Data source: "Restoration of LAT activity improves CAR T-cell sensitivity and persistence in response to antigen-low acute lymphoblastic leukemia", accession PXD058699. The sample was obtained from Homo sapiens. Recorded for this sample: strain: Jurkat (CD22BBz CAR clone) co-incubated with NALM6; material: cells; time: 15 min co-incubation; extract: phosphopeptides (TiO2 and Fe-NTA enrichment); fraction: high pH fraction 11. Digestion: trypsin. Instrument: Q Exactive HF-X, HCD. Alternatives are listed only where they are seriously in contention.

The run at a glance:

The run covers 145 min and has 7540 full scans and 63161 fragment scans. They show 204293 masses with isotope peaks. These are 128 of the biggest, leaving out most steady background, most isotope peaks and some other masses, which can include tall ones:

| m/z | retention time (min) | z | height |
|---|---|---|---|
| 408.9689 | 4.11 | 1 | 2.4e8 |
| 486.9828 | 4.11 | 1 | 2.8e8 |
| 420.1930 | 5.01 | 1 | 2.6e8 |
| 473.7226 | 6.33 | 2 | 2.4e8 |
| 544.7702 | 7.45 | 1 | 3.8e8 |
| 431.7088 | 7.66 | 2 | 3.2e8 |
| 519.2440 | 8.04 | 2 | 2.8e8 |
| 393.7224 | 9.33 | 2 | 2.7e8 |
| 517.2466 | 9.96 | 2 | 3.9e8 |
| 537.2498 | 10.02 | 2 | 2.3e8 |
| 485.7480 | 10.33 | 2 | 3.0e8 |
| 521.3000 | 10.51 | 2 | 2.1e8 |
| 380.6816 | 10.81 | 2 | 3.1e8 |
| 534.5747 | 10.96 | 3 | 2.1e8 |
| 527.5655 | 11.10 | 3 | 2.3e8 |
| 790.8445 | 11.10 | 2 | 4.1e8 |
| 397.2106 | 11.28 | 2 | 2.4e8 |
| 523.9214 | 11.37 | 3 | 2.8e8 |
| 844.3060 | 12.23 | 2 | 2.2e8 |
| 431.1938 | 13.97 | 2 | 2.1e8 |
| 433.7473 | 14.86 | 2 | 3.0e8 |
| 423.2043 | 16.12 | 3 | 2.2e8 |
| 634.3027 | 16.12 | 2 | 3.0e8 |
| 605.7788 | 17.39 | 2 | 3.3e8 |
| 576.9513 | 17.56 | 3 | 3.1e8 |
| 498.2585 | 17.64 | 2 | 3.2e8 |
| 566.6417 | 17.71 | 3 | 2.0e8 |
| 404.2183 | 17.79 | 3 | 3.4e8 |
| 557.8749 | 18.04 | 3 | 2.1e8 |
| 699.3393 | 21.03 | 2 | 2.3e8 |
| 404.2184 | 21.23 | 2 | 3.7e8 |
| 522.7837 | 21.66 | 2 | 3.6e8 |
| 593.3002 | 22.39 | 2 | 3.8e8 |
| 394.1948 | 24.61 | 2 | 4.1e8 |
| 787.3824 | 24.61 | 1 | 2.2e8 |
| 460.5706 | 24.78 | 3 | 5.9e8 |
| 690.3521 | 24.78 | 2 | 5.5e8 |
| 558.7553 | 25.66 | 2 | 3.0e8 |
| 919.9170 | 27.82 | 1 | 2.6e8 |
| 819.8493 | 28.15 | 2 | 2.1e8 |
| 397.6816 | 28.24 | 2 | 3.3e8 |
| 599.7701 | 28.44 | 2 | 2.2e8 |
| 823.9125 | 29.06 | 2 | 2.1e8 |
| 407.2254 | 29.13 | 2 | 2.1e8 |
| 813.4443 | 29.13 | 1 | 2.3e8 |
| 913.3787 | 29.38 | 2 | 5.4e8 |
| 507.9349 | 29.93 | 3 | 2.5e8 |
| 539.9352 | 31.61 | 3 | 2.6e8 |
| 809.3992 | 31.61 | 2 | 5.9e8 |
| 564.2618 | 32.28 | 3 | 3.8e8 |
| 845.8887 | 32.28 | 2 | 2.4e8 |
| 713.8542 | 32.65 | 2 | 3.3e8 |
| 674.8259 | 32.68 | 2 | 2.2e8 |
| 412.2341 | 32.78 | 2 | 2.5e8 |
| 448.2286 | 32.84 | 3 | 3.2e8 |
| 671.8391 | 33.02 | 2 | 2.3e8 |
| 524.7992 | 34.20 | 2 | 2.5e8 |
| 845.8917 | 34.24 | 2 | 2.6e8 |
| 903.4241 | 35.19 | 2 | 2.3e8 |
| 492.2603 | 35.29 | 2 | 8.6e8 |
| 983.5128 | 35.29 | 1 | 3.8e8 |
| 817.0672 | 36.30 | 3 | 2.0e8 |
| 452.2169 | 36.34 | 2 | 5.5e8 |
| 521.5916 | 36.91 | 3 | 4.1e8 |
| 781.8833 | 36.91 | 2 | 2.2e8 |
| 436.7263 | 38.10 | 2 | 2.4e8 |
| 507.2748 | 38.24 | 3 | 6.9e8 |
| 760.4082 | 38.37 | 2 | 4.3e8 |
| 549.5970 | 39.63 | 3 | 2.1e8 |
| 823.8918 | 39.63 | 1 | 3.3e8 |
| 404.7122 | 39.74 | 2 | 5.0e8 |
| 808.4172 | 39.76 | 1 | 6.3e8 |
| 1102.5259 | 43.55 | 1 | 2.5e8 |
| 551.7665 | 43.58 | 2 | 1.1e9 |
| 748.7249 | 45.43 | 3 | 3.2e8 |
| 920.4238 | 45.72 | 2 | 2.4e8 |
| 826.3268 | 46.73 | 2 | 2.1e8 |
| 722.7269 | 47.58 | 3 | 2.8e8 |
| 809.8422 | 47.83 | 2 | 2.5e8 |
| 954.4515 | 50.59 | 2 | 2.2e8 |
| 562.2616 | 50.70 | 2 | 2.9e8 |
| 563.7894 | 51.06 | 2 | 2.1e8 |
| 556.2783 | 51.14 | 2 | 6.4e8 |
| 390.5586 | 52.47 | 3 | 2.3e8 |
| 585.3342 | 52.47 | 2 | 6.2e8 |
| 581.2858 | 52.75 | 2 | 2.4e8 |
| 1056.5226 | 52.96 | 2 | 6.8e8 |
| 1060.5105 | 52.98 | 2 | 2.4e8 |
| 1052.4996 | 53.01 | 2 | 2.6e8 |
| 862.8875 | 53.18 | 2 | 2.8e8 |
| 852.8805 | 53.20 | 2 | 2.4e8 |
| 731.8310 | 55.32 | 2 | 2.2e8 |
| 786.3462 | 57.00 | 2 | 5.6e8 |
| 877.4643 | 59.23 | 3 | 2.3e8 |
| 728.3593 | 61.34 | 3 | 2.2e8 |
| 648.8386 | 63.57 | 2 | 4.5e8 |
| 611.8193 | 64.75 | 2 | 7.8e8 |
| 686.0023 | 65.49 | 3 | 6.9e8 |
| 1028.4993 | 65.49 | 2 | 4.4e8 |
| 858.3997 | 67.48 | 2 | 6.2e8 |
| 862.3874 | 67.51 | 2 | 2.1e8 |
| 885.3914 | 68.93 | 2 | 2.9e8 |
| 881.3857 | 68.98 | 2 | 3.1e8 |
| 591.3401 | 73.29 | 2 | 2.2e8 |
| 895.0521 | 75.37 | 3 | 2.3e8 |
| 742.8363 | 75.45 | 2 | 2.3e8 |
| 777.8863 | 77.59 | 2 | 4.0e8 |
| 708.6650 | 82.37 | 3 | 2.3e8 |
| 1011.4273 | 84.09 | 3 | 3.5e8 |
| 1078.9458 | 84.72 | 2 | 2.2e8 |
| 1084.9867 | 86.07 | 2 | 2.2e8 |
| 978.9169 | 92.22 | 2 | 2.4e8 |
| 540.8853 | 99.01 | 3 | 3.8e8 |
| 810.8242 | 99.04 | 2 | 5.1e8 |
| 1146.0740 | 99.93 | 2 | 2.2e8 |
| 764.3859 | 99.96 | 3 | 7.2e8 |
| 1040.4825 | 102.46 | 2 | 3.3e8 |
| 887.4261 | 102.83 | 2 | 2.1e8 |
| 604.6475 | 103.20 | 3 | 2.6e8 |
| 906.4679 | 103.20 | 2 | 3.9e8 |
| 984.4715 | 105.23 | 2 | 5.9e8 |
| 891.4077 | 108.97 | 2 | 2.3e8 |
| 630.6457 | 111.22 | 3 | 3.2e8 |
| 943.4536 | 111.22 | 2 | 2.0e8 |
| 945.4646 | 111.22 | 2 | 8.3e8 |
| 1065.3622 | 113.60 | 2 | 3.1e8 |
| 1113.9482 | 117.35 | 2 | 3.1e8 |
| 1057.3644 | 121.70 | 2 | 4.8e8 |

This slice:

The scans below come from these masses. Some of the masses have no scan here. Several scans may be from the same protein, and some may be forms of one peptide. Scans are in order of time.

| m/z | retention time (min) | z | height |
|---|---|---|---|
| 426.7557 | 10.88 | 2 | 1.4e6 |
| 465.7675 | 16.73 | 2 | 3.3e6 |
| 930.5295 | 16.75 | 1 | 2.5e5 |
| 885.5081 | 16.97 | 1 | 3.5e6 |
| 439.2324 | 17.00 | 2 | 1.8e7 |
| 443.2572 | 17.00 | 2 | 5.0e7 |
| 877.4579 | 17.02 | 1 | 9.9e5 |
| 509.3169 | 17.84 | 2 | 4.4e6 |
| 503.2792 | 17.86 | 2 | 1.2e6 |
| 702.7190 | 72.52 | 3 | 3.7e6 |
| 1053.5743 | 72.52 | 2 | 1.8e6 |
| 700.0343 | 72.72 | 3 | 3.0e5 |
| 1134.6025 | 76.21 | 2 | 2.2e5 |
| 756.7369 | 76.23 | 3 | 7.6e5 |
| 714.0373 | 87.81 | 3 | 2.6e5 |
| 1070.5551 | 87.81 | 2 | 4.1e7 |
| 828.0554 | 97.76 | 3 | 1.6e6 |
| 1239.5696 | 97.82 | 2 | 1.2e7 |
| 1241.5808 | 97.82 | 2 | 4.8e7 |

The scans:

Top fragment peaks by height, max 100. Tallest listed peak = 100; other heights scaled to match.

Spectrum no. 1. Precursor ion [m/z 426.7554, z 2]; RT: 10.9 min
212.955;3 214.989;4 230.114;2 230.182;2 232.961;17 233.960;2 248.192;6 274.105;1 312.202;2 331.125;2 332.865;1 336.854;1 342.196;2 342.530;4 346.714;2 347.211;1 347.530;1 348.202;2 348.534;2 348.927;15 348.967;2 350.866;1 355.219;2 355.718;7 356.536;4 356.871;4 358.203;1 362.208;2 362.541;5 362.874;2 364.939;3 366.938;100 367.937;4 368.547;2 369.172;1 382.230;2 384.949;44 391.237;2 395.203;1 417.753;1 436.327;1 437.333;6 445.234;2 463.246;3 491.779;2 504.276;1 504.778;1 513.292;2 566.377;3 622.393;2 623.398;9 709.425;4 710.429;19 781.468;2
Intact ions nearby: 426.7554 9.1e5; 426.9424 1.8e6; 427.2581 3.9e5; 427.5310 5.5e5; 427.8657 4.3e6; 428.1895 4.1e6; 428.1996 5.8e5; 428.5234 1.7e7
Suggested sequence: AASGEGK[Label:2H(4)]PK[Label:2H(4)]
Est. probability: 99%
Ions assigned:
y7+	710.429
y6+	623.398
y7++	355.718
y2+	248.192
y4+	437.333
y5+	566.377
y7-H2O++	346.714
y8++	391.237
y8+	781.468
y2-H2O+	230.182
internal-SGEG	331.125
y8-H2O++	382.230
b3+	230.114
y6++	312.202
internal-SGE	274.105
prec-H2O++	417.753

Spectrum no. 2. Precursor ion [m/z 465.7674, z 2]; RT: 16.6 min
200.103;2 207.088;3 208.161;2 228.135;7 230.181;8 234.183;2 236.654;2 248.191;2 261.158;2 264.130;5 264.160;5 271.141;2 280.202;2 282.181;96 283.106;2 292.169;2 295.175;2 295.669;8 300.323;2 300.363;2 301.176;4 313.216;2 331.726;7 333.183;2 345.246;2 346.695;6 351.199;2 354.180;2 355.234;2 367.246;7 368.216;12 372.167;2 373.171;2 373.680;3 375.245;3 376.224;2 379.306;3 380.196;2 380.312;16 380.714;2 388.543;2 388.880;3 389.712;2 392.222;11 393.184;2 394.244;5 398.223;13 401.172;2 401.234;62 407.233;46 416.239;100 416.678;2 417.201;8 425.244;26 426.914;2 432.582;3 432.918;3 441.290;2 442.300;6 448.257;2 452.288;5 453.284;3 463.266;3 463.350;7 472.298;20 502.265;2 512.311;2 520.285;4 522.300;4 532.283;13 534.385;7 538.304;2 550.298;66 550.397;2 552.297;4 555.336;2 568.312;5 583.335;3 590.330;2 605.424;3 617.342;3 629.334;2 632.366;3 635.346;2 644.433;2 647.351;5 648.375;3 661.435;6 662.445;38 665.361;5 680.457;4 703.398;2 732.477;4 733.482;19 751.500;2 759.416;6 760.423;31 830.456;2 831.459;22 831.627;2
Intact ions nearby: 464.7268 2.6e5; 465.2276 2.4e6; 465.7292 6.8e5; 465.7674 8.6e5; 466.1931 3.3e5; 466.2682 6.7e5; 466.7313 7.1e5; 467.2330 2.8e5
Suggested sequence: VAGAAT[Phospho]PK[Label:2H(4)]K[Label:2H(4)]
Est. probability: 99%
Ions assigned:
y8++	416.239
b7-H3PO4+	550.298
y8-H2O++	407.233
y7-H3PO4+	662.445
y7+	760.423
y8+	831.459
y8-H3PO4+	733.482
y3+	380.312
internal-PK[Label:2H(4)]	230.181
y5-H3PO4+	534.385
y7-H3PO4++	331.726
b3+	228.135
y4-H3PO4+	463.350
y8-H3PO4++	367.246
y5+	632.366
y6-H3PO4+	605.424
y6+	703.398
internal-AGA	200.103
y7++	380.714
internal-AGAA	271.141

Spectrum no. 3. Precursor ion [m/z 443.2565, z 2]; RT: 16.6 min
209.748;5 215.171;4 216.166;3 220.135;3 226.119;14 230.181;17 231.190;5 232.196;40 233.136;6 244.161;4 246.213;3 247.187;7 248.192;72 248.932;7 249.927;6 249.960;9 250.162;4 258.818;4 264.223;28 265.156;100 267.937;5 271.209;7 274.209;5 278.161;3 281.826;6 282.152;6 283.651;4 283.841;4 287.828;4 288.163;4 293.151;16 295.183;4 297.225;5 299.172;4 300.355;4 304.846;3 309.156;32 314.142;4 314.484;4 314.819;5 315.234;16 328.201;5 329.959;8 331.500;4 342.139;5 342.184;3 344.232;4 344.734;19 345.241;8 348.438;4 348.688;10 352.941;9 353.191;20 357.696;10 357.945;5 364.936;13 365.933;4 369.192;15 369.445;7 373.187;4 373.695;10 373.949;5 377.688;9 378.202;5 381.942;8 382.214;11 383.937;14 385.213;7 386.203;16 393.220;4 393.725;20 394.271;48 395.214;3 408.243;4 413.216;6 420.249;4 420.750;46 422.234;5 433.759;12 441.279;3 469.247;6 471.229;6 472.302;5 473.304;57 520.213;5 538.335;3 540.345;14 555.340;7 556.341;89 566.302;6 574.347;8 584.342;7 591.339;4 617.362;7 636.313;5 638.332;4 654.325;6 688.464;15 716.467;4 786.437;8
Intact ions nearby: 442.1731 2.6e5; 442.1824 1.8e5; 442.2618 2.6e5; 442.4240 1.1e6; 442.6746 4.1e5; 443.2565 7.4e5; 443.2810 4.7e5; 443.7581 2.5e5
Suggested sequence: VK[Label:2H(4)]T[Phospho]PQPK[Label:2H(4)]
Est. probability: 95%
Ions assigned:
y5-H3PO4+	556.341
y2+	248.192
y4+	473.304
prec-H3PO4++	394.271
b2+	232.196
y6++	393.725
y6-H3PO4++	344.734
y2-H2O+	230.181
b3-H3PO4+	315.234
y6-H3PO4+	688.464
b5-H3PO4+	540.345
y6+	786.437
a3+	385.213
y5+	654.325
b3+	413.216
y5-H2O+	636.313
b5+	638.332
b2-NH3+	215.171

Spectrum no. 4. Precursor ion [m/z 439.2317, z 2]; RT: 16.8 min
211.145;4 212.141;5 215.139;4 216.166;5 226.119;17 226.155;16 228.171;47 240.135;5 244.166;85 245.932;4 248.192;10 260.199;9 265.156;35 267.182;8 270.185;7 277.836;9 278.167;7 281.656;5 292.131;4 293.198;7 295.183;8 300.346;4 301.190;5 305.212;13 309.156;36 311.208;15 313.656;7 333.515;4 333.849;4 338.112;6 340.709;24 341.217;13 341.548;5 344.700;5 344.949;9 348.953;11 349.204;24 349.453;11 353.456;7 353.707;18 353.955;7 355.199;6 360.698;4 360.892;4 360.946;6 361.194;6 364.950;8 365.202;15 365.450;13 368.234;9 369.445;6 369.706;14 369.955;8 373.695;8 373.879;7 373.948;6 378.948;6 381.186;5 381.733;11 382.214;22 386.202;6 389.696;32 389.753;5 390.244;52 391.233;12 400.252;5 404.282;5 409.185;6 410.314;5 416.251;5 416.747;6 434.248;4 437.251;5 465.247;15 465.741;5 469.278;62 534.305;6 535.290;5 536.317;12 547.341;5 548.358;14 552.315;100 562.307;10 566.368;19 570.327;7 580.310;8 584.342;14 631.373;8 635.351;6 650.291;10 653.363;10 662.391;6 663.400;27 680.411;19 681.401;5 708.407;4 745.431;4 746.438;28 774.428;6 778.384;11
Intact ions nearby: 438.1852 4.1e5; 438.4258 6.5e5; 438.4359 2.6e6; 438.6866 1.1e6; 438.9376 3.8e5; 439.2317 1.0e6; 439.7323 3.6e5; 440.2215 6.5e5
Suggested sequence: VKT[Phospho]PQPK
Est. probability: 98%
Ions assigned:
y5-H3PO4+	552.315
y2+	244.166
y4+	469.278
prec-H3PO4++	390.244
b2+	228.171
y6++	389.696
y6-H3PO4++	340.709
y6-H3PO4+	680.411
y2-H2O+	226.155
b3-H3PO4+	311.208
b5-H3PO4+	536.317
y6+	778.384
y5+	650.291
b3+	409.185
y3-NH3+	355.199
a3+	381.186
b2-NH3+	211.145

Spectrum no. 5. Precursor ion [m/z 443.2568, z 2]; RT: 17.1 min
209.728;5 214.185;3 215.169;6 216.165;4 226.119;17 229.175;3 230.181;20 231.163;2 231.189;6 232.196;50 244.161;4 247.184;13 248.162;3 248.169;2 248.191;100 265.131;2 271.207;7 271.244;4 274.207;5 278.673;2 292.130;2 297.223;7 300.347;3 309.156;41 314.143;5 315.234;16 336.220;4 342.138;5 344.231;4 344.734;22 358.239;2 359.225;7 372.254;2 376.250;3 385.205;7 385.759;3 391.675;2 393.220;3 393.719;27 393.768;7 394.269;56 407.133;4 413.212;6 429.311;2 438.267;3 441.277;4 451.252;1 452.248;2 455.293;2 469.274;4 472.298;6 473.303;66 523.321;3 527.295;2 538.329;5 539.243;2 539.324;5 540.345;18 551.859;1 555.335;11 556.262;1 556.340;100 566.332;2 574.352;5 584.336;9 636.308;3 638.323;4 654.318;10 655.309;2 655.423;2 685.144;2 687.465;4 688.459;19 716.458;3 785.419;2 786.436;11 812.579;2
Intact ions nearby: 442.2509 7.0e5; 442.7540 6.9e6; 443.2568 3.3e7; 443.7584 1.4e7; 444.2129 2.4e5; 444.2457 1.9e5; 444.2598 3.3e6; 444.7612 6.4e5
The same precursor as scan 3 and at about the same time. Shared peaks include that scan's b2+, b3+, b5+, y2+, y4+, y5+, y6+ and y6++.
Suggested sequence: VK[Label:2H(4)]T[Phospho]PQPK[Label:2H(4)]
Est. probability: 99%
Ions assigned:
y2+	248.191
y5-H3PO4+	556.340
y4+	473.303
prec-H3PO4++	394.269
b2+	232.196
y6++	393.719
y6-H3PO4++	344.734
y2-H2O+	230.181
y6-H3PO4+	688.459
b5-H3PO4+	540.345
internal-PQ	226.119
b3-H3PO4+	315.234
y6+	786.436
y5+	654.318
y3-NH3+	359.225
b3+	413.212
b2-NH3+	215.169
internal-K[Label:2H(4)]T[Phospho]	314.143
b5+	638.323
internal-T[Phospho]PQ	407.133
y5-H2O+	636.308
y3+	376.250
b2-H2O+	214.185
y3-H2O+	358.239
y4-H2O+	455.293
y5-H3PO4++	278.673
y2-NH3+	231.163

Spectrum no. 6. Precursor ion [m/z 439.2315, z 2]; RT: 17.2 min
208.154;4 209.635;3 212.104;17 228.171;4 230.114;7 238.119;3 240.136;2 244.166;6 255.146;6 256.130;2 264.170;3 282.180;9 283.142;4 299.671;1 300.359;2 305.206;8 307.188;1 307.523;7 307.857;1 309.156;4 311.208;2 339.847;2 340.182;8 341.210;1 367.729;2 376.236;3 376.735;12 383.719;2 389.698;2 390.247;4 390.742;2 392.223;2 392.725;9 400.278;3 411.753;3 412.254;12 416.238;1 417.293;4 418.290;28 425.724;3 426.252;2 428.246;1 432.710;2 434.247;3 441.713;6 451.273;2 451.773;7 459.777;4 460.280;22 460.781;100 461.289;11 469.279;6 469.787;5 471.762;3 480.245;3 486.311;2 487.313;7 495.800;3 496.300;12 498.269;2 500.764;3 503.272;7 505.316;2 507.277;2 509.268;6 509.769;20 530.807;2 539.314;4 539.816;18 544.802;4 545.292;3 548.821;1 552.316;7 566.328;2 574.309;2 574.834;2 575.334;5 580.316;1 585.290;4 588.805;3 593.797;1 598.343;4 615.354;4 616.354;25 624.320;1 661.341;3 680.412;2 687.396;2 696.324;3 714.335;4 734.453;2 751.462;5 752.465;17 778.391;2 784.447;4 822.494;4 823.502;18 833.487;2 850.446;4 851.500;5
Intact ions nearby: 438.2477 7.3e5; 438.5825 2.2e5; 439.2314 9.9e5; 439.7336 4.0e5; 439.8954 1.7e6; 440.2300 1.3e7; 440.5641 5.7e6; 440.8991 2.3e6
The same precursor as scan 4 and at about the same time. Shared peaks include that scan's b2+, y2+, y4+, y6+ and y6++.
Suggested sequence: VKT[Phospho]PQPK
Est. probability: 90%
Ions assigned:
y5-H3PO4+	552.316
y2+	244.166
y4+	469.279
b6-NH3+	714.335
b2+	228.171
prec-H3PO4++	390.247
y6++	389.698
b3-H3PO4+	311.208
y6+	778.391
y6-H3PO4+	680.412

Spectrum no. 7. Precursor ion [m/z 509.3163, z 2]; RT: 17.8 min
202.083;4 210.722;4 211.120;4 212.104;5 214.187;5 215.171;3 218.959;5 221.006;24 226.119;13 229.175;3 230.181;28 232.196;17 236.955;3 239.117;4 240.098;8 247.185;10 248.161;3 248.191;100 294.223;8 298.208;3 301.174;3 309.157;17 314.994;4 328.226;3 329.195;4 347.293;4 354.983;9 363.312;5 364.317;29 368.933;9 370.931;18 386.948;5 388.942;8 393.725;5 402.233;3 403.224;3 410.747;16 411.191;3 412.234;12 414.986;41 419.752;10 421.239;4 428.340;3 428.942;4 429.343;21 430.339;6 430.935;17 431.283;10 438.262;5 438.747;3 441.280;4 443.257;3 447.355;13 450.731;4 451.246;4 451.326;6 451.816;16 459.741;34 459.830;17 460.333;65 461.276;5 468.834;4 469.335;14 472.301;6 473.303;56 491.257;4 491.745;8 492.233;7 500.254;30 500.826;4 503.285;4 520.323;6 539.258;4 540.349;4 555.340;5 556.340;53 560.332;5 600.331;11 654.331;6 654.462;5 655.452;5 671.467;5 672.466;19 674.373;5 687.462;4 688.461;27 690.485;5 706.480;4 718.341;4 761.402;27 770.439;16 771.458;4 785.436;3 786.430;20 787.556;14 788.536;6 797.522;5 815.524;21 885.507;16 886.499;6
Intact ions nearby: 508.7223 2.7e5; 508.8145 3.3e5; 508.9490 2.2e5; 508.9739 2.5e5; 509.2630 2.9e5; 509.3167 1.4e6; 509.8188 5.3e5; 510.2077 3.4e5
Compared with scan 5, this peptide measures about 132.12 Da heavier. Shared peaks include scan 5's y2+, y4+, y6+ and y6++. Shifted by that mass: scan 5's b2+ to 364.317 (b3+ here), b5+ to 770.439 (b6+ here).
Suggested sequence: K[Label:2H(4)]VK[Label:2H(4)]T[Phospho]PQPK[Label:2H(4)]
Est. probability: 95%
Ions assigned:
y2+	248.191
prec-H3PO4++	460.333
y4+	473.303
y5-H3PO4+	556.340
b3+	364.317
y2-H2O+	230.181
y6-H3PO4+	688.461
y6+	786.430
b6-H3PO4+	672.466
b2+	232.196
b6+	770.439
y7+	885.507
b4-H3PO4+	447.355
y6++	393.725
b2-H2O+	214.187
b3-NH3+	347.293
internal-K[Label:2H(4)]T[Phospho]PQ	539.258
b2-NH3+	215.171
y7++	443.257

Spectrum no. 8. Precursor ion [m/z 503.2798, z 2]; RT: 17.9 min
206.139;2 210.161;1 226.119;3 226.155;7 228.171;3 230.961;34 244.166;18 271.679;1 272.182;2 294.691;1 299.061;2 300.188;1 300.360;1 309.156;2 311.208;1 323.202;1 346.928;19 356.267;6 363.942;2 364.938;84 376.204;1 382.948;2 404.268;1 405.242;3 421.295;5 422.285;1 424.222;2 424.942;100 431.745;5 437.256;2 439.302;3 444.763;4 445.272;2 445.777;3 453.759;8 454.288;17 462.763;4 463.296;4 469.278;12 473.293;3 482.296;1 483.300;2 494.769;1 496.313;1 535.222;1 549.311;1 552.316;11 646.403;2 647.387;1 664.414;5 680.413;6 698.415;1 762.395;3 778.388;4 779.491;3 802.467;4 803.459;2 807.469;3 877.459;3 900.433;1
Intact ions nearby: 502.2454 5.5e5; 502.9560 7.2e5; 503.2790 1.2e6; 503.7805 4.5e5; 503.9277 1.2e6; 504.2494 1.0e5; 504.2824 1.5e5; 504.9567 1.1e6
Relative to scan 4, this peptide measures about 128.10 Da heavier. Shared peaks include that scan's y2+, y4+ and y6+. Moved by the same mass: scan 4's b2+ to 356.267 (b3+ here).
Suggested sequence: KVKT[Phospho]PQPK
Est. probability: 99%
Ions assigned:
y2+	244.166
prec-H3PO4++	454.288
y4+	469.278
y5-H3PO4+	552.316
y2-H2O+	226.155
b3+	356.267
y6-H3PO4+	680.413
b6-H3PO4+	664.414
y6+	778.388
b2+	228.171
b6+	762.395
y7+	877.459
b4-H3PO4+	439.302
b5-NH3++	309.156
prec-NH3++	494.769
b2-H2O+	210.161

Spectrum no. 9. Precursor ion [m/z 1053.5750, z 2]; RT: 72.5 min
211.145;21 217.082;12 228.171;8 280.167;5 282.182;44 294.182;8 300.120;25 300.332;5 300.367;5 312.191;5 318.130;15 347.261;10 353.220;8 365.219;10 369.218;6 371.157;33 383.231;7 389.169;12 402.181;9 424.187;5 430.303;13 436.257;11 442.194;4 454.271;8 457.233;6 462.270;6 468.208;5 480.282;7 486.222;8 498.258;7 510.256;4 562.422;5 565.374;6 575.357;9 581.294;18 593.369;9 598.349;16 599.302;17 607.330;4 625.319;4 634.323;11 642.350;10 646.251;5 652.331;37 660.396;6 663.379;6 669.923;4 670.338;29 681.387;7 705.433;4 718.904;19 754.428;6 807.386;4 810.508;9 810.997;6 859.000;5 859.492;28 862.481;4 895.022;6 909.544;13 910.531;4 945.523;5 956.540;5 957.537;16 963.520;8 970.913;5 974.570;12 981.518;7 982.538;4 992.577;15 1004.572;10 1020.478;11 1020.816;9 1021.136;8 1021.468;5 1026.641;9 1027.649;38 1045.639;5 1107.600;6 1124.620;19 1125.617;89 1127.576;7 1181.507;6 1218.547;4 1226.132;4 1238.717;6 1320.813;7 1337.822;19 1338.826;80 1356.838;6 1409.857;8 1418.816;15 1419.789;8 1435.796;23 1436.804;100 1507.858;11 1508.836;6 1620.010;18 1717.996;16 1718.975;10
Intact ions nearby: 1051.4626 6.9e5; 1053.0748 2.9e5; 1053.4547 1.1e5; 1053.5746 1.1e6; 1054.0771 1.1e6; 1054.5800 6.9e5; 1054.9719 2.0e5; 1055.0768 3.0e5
Suggested sequence: SETAPLAPTIPAPAEK[Label:2H(4)]T[Phospho]PVK[Label:2H(4)]
Est. probability: 99%
Ions assigned:
y13+	1436.804
y10+	1125.617
y13-H3PO4+	1338.826
internal-APL	282.182
y10-H3PO4+	1027.649
b7-H2O+	652.331
b4-H2O+	371.157
b7+	670.338
y16++	859.492
b3-H2O+	300.120
internal-PL	211.145
y13++	718.904
b6-H2O+	581.294
y16-H3PO4+	1620.010
b6+	599.302
y8+	957.537
internal-PAPAEK[Label:2H(4)]	598.349
y16+	1717.996
b3+	318.130
y13-H2O+	1418.816
y4-H3PO4+	430.303
b4+	389.169
b2+	217.082
y14+	1507.858
a7+	642.350
prec-H3PO4++	1004.572
y3+	347.261
internal-PLAPTI	593.369
y16-H3PO4++	810.508
internal-APLA	353.220
y14-H3PO4+	1409.857
internal-PTI-H2O	294.182
y13-NH3+	1419.789
b5+	486.222
b10-H2O+	963.520
b10+	981.518
internal-TAPL	383.231
internal-PLAPT	480.282
y14++	754.428
y11+	1238.717
y5+	660.396
y10-H2O+	1107.600
y17++	895.022
internal-PTI	312.191
b5-H2O+	468.208
y5-H3PO4+	562.422
y18++	945.523
y4-H2O+	510.256
y14-H3PO4++	705.433
y13-H3PO4++	669.923

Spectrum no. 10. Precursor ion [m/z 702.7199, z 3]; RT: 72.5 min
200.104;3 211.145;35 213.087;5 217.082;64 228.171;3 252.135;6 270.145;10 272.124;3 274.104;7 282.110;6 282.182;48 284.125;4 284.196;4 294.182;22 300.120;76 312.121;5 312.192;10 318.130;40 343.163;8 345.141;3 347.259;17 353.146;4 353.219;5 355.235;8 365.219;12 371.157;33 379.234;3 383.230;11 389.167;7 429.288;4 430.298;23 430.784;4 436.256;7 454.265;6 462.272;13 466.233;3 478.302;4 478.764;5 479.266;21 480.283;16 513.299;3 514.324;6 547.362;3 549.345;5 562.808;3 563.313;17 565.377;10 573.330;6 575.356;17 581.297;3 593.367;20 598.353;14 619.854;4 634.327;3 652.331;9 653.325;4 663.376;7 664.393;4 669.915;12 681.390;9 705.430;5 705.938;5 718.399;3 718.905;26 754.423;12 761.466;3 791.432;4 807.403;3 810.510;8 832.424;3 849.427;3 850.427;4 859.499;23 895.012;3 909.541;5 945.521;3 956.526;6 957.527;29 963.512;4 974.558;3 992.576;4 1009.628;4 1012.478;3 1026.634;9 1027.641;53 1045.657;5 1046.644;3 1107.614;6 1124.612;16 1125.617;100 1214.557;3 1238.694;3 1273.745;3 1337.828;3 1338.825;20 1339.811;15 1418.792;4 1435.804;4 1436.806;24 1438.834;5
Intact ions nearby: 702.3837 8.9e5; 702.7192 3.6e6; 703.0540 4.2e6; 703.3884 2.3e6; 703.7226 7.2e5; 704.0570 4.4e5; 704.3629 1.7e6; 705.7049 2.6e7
The same neutral mass as scan 9, in a different charge state and at about the same time. Shared peaks include scan 9's y8+, y10+, y11+, y13+, y13++, y14++, y16++ and y17++.
Suggested sequence: SETAPLAPTIPAPAEK[Label:2H(4)]T[Phospho]PVK[Label:2H(4)]
Est. probability: 99%
Ions assigned:
y10+	1125.617
b3-H2O+	300.120
b2+	217.082
y10-H3PO4+	1027.641
internal-APL	282.182
b3+	318.130
internal-PL	211.145
b4-H2O+	371.157
y8+	957.527
y13++	718.905
y13+	1436.806
y16++	859.499
y4-H3PO4+	430.298
internal-PTI-H2O	294.182
y8++	479.266
internal-PLAPTI	593.367
y13-H3PO4+	1338.825
y3+	347.259
y10++	563.313
internal-PLAPT	480.283
internal-PAPAEK[Label:2H(4)]	598.353
y14++	754.423
y13-H3PO4++	669.915
internal-TAPL	383.230
internal-PTI	312.192
internal-TAP	270.145
b7-H2O+	652.331
y16-H3PO4++	810.510
b4+	389.167
y10-H2O+	1107.614
internal-TAP-H2O	252.135
y10-H3PO4++	514.324
internal-APLA	353.219
y14-H3PO4++ isotope	705.938
y14-H3PO4++	705.430
b9-H2O+	850.427
b10-H2O+	963.512
y11++	619.854
y13-H2O+	1418.792
y11+	1238.694
internal-PLAP	379.234
internal-PAPAE	466.233
y17++	895.012
b6-H2O+	581.297

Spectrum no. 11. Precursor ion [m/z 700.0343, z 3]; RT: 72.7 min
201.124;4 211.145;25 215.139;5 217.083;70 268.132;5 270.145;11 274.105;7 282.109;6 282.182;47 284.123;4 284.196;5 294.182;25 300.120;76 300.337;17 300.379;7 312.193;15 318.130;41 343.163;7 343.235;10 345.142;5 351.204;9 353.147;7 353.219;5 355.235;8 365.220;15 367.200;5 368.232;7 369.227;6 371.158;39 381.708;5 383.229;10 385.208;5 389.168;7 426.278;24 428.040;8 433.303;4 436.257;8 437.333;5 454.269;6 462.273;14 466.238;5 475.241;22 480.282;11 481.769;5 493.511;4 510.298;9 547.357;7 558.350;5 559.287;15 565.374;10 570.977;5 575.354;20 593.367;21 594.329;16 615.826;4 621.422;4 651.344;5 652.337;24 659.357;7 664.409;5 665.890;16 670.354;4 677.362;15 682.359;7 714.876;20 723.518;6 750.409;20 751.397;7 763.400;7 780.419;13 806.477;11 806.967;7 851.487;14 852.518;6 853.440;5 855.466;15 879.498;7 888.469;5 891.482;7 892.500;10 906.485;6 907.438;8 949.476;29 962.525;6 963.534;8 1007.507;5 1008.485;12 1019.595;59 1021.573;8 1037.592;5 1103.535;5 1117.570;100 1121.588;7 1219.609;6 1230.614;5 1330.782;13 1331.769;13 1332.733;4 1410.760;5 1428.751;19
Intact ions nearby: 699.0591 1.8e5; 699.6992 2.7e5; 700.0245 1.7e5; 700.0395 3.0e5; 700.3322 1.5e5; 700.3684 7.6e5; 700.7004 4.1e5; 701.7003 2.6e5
Against scan 9, this peptide measures about 8.05 Da lighter. The peaks in common include that scan's b2+, b3+ and b4+. Shifted by that mass, divided by the ion's charge: scan 9's y5+ to 652.337, y8+ to 949.476, y10+ to 1117.570, y13+ to 1428.751, y13++ to 714.876.
Suggested sequence: SETAPLAPTIPAPAEKT[Phospho]PVK
Est. probability: 99%
Ions assigned:
y10+	1117.570
b3-H2O+	300.120
b2+	217.083
y10-H3PO4+	1019.595
internal-APL	282.182
b3+	318.130
b4-H2O+	371.158
y8+	949.476
internal-PL	211.145
internal-PTI-H2O	294.182
y4-H3PO4+	426.278
y5+	652.337
y8++	475.241
internal-PLAPTI	593.367
y14++	750.409
y13++	714.876
y13+	1428.751
y17+++	594.329
y13-H3PO4++	665.890
internal-PTI	312.193
y16++	855.466
y10++	559.287
y8-H3PO4+	851.487
y13-H3PO4+	1330.782
internal-TAP	270.145
y16-H3PO4++	806.477
internal-PLAPT	480.282
internal-TAPL	383.229
y3+	343.235
y10-H3PO4++	510.298
b4+	389.168
internal-APLA	353.219
y8-H2O++	466.238
y13-H2O+	1410.760
internal-TI	215.139
y11++	615.826

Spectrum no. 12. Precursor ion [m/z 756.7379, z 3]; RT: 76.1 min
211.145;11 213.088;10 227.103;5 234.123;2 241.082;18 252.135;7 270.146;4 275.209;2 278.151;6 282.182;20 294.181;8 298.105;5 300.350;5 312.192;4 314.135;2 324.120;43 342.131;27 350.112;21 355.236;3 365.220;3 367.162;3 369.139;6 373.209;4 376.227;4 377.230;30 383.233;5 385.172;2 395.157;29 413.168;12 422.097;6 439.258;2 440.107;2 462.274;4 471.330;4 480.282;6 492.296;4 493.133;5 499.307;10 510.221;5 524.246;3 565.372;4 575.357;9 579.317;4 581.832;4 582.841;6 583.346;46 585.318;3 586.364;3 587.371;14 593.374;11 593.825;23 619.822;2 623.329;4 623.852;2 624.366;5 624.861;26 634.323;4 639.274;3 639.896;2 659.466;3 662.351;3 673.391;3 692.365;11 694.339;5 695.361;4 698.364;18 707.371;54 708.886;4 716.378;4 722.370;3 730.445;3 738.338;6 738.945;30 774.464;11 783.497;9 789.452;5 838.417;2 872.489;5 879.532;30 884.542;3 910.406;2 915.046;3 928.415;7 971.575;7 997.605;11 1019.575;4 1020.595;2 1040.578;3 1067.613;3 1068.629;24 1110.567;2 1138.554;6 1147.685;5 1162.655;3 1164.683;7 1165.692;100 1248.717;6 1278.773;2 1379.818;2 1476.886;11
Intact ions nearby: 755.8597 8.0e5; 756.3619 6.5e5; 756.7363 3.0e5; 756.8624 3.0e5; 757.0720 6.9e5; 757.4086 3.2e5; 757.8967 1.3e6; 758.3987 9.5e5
Suggested sequence: [Acetyl]-S[Phospho]ETAPLAPTIPAPAEKTPVKK
Est. probability: 98%
Ions assigned:
y11+	1165.692
y11++	583.346
y14++	738.945
y17++	879.532
b3-H3PO4+	342.131
y10+	1068.629
internal-APL	282.182
b2-H3PO4+	241.082
b4-H3PO4+	413.168
y15++	774.464
y14+	1476.886
y9+	997.605
y9++	499.307
internal-PTI-H2O	294.181
internal-TAP-H2O	252.135
internal-PLAPT	480.282
b3-H2O+	422.097
b5-H3PO4+	510.221
b4-H2O+	493.133
y11-H2O+	1147.685
b7-H3PO4+	694.339
internal-TAPL	383.233
internal-PTI	312.192
y4+	471.330
internal-TAP	270.146
y18++	915.046
y12++	639.896
y2+	275.209
b3+	440.107
y12+	1278.773
y13+	1379.818

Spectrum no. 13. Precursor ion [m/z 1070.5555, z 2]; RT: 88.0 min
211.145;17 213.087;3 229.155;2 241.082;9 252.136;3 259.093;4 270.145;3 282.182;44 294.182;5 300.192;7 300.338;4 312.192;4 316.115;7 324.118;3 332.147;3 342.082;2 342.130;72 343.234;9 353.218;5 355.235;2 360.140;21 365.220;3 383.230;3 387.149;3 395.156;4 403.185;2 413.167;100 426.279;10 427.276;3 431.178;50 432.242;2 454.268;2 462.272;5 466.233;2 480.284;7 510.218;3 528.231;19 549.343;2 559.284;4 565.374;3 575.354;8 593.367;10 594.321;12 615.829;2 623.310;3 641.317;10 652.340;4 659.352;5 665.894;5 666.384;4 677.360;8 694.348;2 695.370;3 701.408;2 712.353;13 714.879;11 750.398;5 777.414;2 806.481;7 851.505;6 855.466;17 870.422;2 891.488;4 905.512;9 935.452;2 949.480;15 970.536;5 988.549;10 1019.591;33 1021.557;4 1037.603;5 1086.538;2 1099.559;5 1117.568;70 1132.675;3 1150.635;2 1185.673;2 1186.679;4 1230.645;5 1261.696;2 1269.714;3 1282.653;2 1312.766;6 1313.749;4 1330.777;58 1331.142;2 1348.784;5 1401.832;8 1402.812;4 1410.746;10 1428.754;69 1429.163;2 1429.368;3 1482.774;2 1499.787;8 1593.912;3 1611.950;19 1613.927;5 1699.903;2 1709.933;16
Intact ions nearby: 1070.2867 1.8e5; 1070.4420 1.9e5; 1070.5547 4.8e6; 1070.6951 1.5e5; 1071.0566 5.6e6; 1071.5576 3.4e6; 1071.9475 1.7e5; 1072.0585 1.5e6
Compared with scan 11, the neutral mass is about 42.02 Da heavier. The peaks in common include scan 11's y8+, y10+, y10++, y11++, y13+, y13++, y14++ and y16++. Shifted by that mass: scan 11's b2+ to 259.093, b3+ to 360.140, b4+ to 431.178.
Suggested sequence: [Acetyl]-SETAPLAPTIPAPAEKT[Phospho]PVK
Est. probability: 99%
Ions assigned:
b4-H2O+	413.167
b3-H2O+	342.130
y10+	1117.568
y13+	1428.754
y13-H3PO4+	1330.777
b4+	431.178
internal-APL	282.182
y10-H3PO4+	1019.591
b3+	360.140
y16-H3PO4+	1611.950
b5+	528.231
y16++	855.466
internal-PL	211.145
y16+	1709.933
y8+	949.480
b7+	712.353
internal-PAPAEK	594.321
y13++	714.879
y13-H2O+	1410.746
internal-PLAPTI	593.367
b6+	641.317
b2-H2O+	241.082
y3+	343.234
y14+	1499.787
internal-PLAPT	480.284
y16-H3PO4++	806.481
y8-H3PO4+	851.505
y11+	1230.645
y13-H3PO4++	665.894
y14++	750.398
internal-PTI-H2O	294.182
y10-H2O+	1099.559
internal-APLA	353.218
prec-H3PO4++	1021.557
y5+	652.340
y10++	559.284
b2+	259.093
internal-PTI	312.192
internal-TAPL	383.230
b6-H2O+	623.310
internal-TAP-H2O	252.136
b5-H2O+	510.218
internal-TAP	270.145
y11-H3PO4+	1132.675
a3+	332.147
b17-H3PO4+	1699.903
b7-H2O+	694.348
internal-PAPAE	466.233
y11++	615.829
y2-NH3+	229.155
y14-NH3+	1482.774
a4+	403.185
y14-H3PO4++	701.408

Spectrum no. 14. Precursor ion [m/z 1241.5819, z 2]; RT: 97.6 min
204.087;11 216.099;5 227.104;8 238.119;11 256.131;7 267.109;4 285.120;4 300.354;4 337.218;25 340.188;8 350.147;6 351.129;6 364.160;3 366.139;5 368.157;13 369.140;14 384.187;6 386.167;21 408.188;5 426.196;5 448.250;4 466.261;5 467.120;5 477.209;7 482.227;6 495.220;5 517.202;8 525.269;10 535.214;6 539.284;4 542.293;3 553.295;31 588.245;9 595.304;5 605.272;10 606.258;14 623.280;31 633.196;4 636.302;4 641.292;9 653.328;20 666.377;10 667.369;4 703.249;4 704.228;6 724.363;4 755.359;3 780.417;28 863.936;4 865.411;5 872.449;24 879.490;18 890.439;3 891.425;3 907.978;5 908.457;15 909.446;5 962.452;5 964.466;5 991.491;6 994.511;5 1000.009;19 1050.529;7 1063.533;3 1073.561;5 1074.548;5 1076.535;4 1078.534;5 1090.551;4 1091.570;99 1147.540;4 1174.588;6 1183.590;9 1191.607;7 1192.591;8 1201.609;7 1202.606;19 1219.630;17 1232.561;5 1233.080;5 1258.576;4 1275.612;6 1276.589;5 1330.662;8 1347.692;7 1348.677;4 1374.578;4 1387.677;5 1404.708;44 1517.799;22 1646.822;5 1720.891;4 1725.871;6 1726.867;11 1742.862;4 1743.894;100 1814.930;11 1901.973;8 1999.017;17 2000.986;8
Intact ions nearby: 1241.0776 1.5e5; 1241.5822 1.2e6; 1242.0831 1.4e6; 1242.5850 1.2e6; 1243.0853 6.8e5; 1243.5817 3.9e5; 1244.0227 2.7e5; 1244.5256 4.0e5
Suggested sequence: QSS[Phospho]TPSAPELGQQPDVNISEWK[Label:2H(4)]
Est. probability: 75%
Also possible: QSST[Phospho]PSAPELGQQPDVNISEWK[Label:2H(4)] [15%]; QS[Phospho]STPSAPELGQQPDVNISEWK[Label:2H(4)] [10%]
The site of the modification is ambiguous.
Ions assigned under the best match:
y15+	1743.894
y9+	1091.570
y12+	1404.708
y4+	553.295
y6+	780.417
y2+	337.218
y15++	872.449
y13+	1517.799
b4-H3PO4+	386.167
internal-PELGQQ	653.328
y18++	1000.009
y10-NH3+	1202.606
y7+	879.490
y18+	1999.017
y10+	1219.630
y15-NH3+	1726.867
y16+	1814.930
internal-PSA-H2O	238.119
internal-PELGQ	525.269
y5+	666.377
b7-H3PO4+	641.292
internal-PEL	340.188
internal-PE	227.104
prec-H3PO4++	1192.591
y17+	1901.973
y11-NH3+	1330.662
y10-H2O+	1201.609
internal-PSA	256.131
y19++	1050.529
y11+	1347.692
internal-PSAPE	482.227
y15-H2O+	1725.871
y18-NH3++	991.491
b2+	216.099
y12-NH3+	1387.677
y9-H2O+	1073.561
y16++	907.978
prec-NH3++	1233.080
internal-PDVN	426.196
y14+	1646.822
y9-NH3+	1074.548
y8+	994.511
y3+	466.261
b4-NH3+	467.120
prec-H2O++	1232.561
y15-NH3++	863.936
b3-H3PO4+	285.120
b13-NH3+	1374.578
y3-H2O+	448.250
internal-PDVNI	539.284

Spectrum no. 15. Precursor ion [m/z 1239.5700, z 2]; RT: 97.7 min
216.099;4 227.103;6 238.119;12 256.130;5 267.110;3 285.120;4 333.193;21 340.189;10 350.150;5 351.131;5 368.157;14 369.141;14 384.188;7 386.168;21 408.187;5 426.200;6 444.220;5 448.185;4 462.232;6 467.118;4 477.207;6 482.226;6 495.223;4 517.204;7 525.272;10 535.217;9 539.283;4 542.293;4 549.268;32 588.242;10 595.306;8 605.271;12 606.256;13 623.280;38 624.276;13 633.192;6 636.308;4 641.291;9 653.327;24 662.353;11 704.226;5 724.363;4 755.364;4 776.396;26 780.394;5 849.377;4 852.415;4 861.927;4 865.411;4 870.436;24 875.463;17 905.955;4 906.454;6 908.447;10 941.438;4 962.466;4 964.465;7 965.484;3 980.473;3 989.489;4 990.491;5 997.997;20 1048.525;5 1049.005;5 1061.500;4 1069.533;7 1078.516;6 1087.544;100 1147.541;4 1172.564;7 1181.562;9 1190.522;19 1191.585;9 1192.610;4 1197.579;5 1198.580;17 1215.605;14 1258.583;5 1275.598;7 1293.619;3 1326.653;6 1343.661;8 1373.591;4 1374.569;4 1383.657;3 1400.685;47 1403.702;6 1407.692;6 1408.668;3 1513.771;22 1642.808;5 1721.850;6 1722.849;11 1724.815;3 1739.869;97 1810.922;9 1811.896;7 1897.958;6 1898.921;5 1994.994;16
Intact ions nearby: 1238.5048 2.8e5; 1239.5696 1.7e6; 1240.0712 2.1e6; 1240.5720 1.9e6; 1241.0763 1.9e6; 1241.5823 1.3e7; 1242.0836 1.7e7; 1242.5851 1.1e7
Suggested sequence: QSS[Phospho]TPSAPELGQQPDVNISEWK
Est. probability: 70%
Also possible: QSST[Phospho]PSAPELGQQPDVNISEWK [15%]; QS[Phospho]STPSAPELGQQPDVNISEWK [10%]
The site of the modification is ambiguous.
Ions assigned under the best match:
y9+	1087.544
y15+	1739.869
y12+	1400.685
y4+	549.268
y6+	776.396
y15++	870.436
internal-PELGQQ	653.327
y13+	1513.771
y2+	333.193
b4-H3PO4+	386.168
y18++	997.997
y10-NH3+	1198.580
y7+	875.463
y18+	1994.994
y10+	1215.605
internal-PSA-H2O	238.119
y15-NH3+	1722.849
y5+	662.353
internal-PELGQ	525.272
internal-PEL	340.189
b7-H3PO4+	641.291
y11+	1343.661
internal-PSAPEL	595.306
y9-H2O+	1069.533
y3+	462.232
internal-PSAPE	482.226
internal-PE	227.103
y15-H2O+	1721.850
y16++ isotope	906.454
internal-PDVN	426.200
internal-PSA	256.130
y8+	990.491
y14+	1642.808
y19++	1048.525
b2+	216.099
y16++	905.955
internal-PDVNI	539.283
y15-NH3++	861.927
b4-NH3+	467.118
b3-H3PO4+	285.120
b13-NH3+	1374.569
y18-NH3++	989.489
b13-H3PO4+	1293.619
b10-H3PO4+	980.473
y12-NH3+	1383.657

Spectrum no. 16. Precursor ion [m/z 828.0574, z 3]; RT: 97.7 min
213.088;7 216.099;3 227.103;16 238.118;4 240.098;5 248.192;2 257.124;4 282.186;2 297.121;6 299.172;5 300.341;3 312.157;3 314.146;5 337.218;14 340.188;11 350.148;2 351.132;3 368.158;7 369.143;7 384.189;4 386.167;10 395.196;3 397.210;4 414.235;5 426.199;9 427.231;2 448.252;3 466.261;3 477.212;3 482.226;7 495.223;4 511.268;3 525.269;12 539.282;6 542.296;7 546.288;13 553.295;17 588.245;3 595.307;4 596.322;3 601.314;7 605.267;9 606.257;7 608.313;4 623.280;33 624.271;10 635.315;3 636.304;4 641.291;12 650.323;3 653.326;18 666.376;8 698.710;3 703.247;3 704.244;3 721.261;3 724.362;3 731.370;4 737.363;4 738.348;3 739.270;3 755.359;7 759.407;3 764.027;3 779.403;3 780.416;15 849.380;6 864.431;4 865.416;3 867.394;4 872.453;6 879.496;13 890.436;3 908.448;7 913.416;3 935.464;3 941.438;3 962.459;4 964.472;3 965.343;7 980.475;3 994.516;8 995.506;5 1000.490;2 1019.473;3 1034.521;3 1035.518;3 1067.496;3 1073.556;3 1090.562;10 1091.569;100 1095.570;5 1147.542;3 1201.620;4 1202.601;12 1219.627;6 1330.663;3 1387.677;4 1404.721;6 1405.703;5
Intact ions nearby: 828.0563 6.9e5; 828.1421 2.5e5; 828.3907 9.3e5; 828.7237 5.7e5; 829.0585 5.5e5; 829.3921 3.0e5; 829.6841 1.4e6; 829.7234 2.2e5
Suggested sequence: QSST[Phospho]PSAPELGQQPDVNISEWK[Label:2H(4)]
Est. probability: 50%
Also possible: QSS[Phospho]TPSAPELGQQPDVNISEWK[Label:2H(4)] [30%]; QSSTPS[Phospho]APELGQQPDVNISEWK[Label:2H(4)] [15%]
The site of the modification is ambiguous.
Ions assigned under the best match:
y9+	1091.569
internal-PELGQQ	653.326
y4+	553.295
internal-PE	227.103
y6+	780.416
y2+	337.218
y9++	546.288
y7+	879.496
y10-NH3+	1202.601
b7-H3PO4+	641.291
internal-PELGQ	525.269
internal-PEL	340.188
b4-H3PO4+	386.167
internal-PDVN	426.199
y5+	666.376
y8+	994.516
y10-H2O++	601.314
internal-PSAPE	482.226
internal-PD	213.088
y10+	1219.627
internal-PDVNI	539.282
y12+	1404.721
y15++	872.453
internal-VNIS	414.235
internal-LGQ	299.172
internal-GQQ	314.146
internal-QQ	257.124
internal-PSAPEL	595.307
internal-PELG	397.210
y10-H2O+	1201.620
y12-NH3+	1387.677
b9-H3PO4+	867.394
y9-H2O+	1073.556
internal-PDV	312.157
b2+	216.099
y11-NH3+	1330.663
b8-H3PO4+	738.348
b7-H2O+	721.261
b7+	739.270
y3+	466.261
y3-H2O+	448.252
b10-H3PO4+	980.475
y13++	759.407
internal-LGQQ	427.231

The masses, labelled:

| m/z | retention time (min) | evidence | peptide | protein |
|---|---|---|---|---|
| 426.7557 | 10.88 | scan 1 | AASGEGK[Label:2H(4)]PK[Label:2H(4)] | H1-3 |
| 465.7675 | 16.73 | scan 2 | VAGAAT[Phospho]PK[Label:2H(4)]K[Label:2H(4)] | H1-3 |
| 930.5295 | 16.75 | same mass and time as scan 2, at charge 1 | VAGAAT[Phospho]PK[Label:2H(4)]K[Label:2H(4)] | H1-3 |
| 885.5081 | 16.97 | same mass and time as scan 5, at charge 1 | VK[Label:2H(4)]T[Phospho]PQPK[Label:2H(4)] | H1-3 |
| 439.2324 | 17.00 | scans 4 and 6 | VKT[Phospho]PQPK | H1-3 |
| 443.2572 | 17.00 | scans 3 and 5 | VK[Label:2H(4)]T[Phospho]PQPK[Label:2H(4)] | H1-3 |
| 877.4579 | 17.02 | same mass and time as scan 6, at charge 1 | VKT[Phospho]PQPK | H1-3 |
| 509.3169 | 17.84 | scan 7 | K[Label:2H(4)]VK[Label:2H(4)]T[Phospho]PQPK[Label:2H(4)] | H1-3 |
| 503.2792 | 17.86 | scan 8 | KVKT[Phospho]PQPK | H1-3 |
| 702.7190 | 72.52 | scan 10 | SETAPLAPTIPAPAEK[Label:2H(4)]T[Phospho]PVK[Label:2H(4)] | H1-3 |
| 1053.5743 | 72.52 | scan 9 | SETAPLAPTIPAPAEK[Label:2H(4)]T[Phospho]PVK[Label:2H(4)] | H1-3 |
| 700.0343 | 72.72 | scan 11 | SETAPLAPTIPAPAEKT[Phospho]PVK | H1-3 |
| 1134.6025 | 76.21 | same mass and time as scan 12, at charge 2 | [Acetyl]-S[Phospho]ETAPLAPTIPAPAEKTPVKK | H1-3 |
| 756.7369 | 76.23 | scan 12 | [Acetyl]-S[Phospho]ETAPLAPTIPAPAEKTPVKK | H1-3 |
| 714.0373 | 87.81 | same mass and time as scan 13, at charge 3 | [Acetyl]-SETAPLAPTIPAPAEKT[Phospho]PVK | H1-3 |
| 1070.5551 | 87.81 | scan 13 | [Acetyl]-SETAPLAPTIPAPAEKT[Phospho]PVK | H1-3 |
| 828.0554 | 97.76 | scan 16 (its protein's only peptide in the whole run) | QSST[Phospho]PSAPELGQQPDVNISEWK[Label:2H(4)] (site uncertain) | PHKB (rests on one peptide) |
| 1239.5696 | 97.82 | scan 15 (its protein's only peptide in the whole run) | QSS[Phospho]TPSAPELGQQPDVNISEWK (site uncertain) | PHKB (rests on one peptide) |
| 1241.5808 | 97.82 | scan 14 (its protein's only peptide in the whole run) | QSS[Phospho]TPSAPELGQQPDVNISEWK[Label:2H(4)] (site uncertain) | PHKB (rests on one peptide) |

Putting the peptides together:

- Scans 1, 2, 3, 4, 5, 6, 7, 8, 9, 10, 11, 12 and 13: 6 peptides of Histone H1.3 (H1-3, P16402). These scans cover residues 2-22, 112-120, 142-150 and 177-184 of its 221 residues.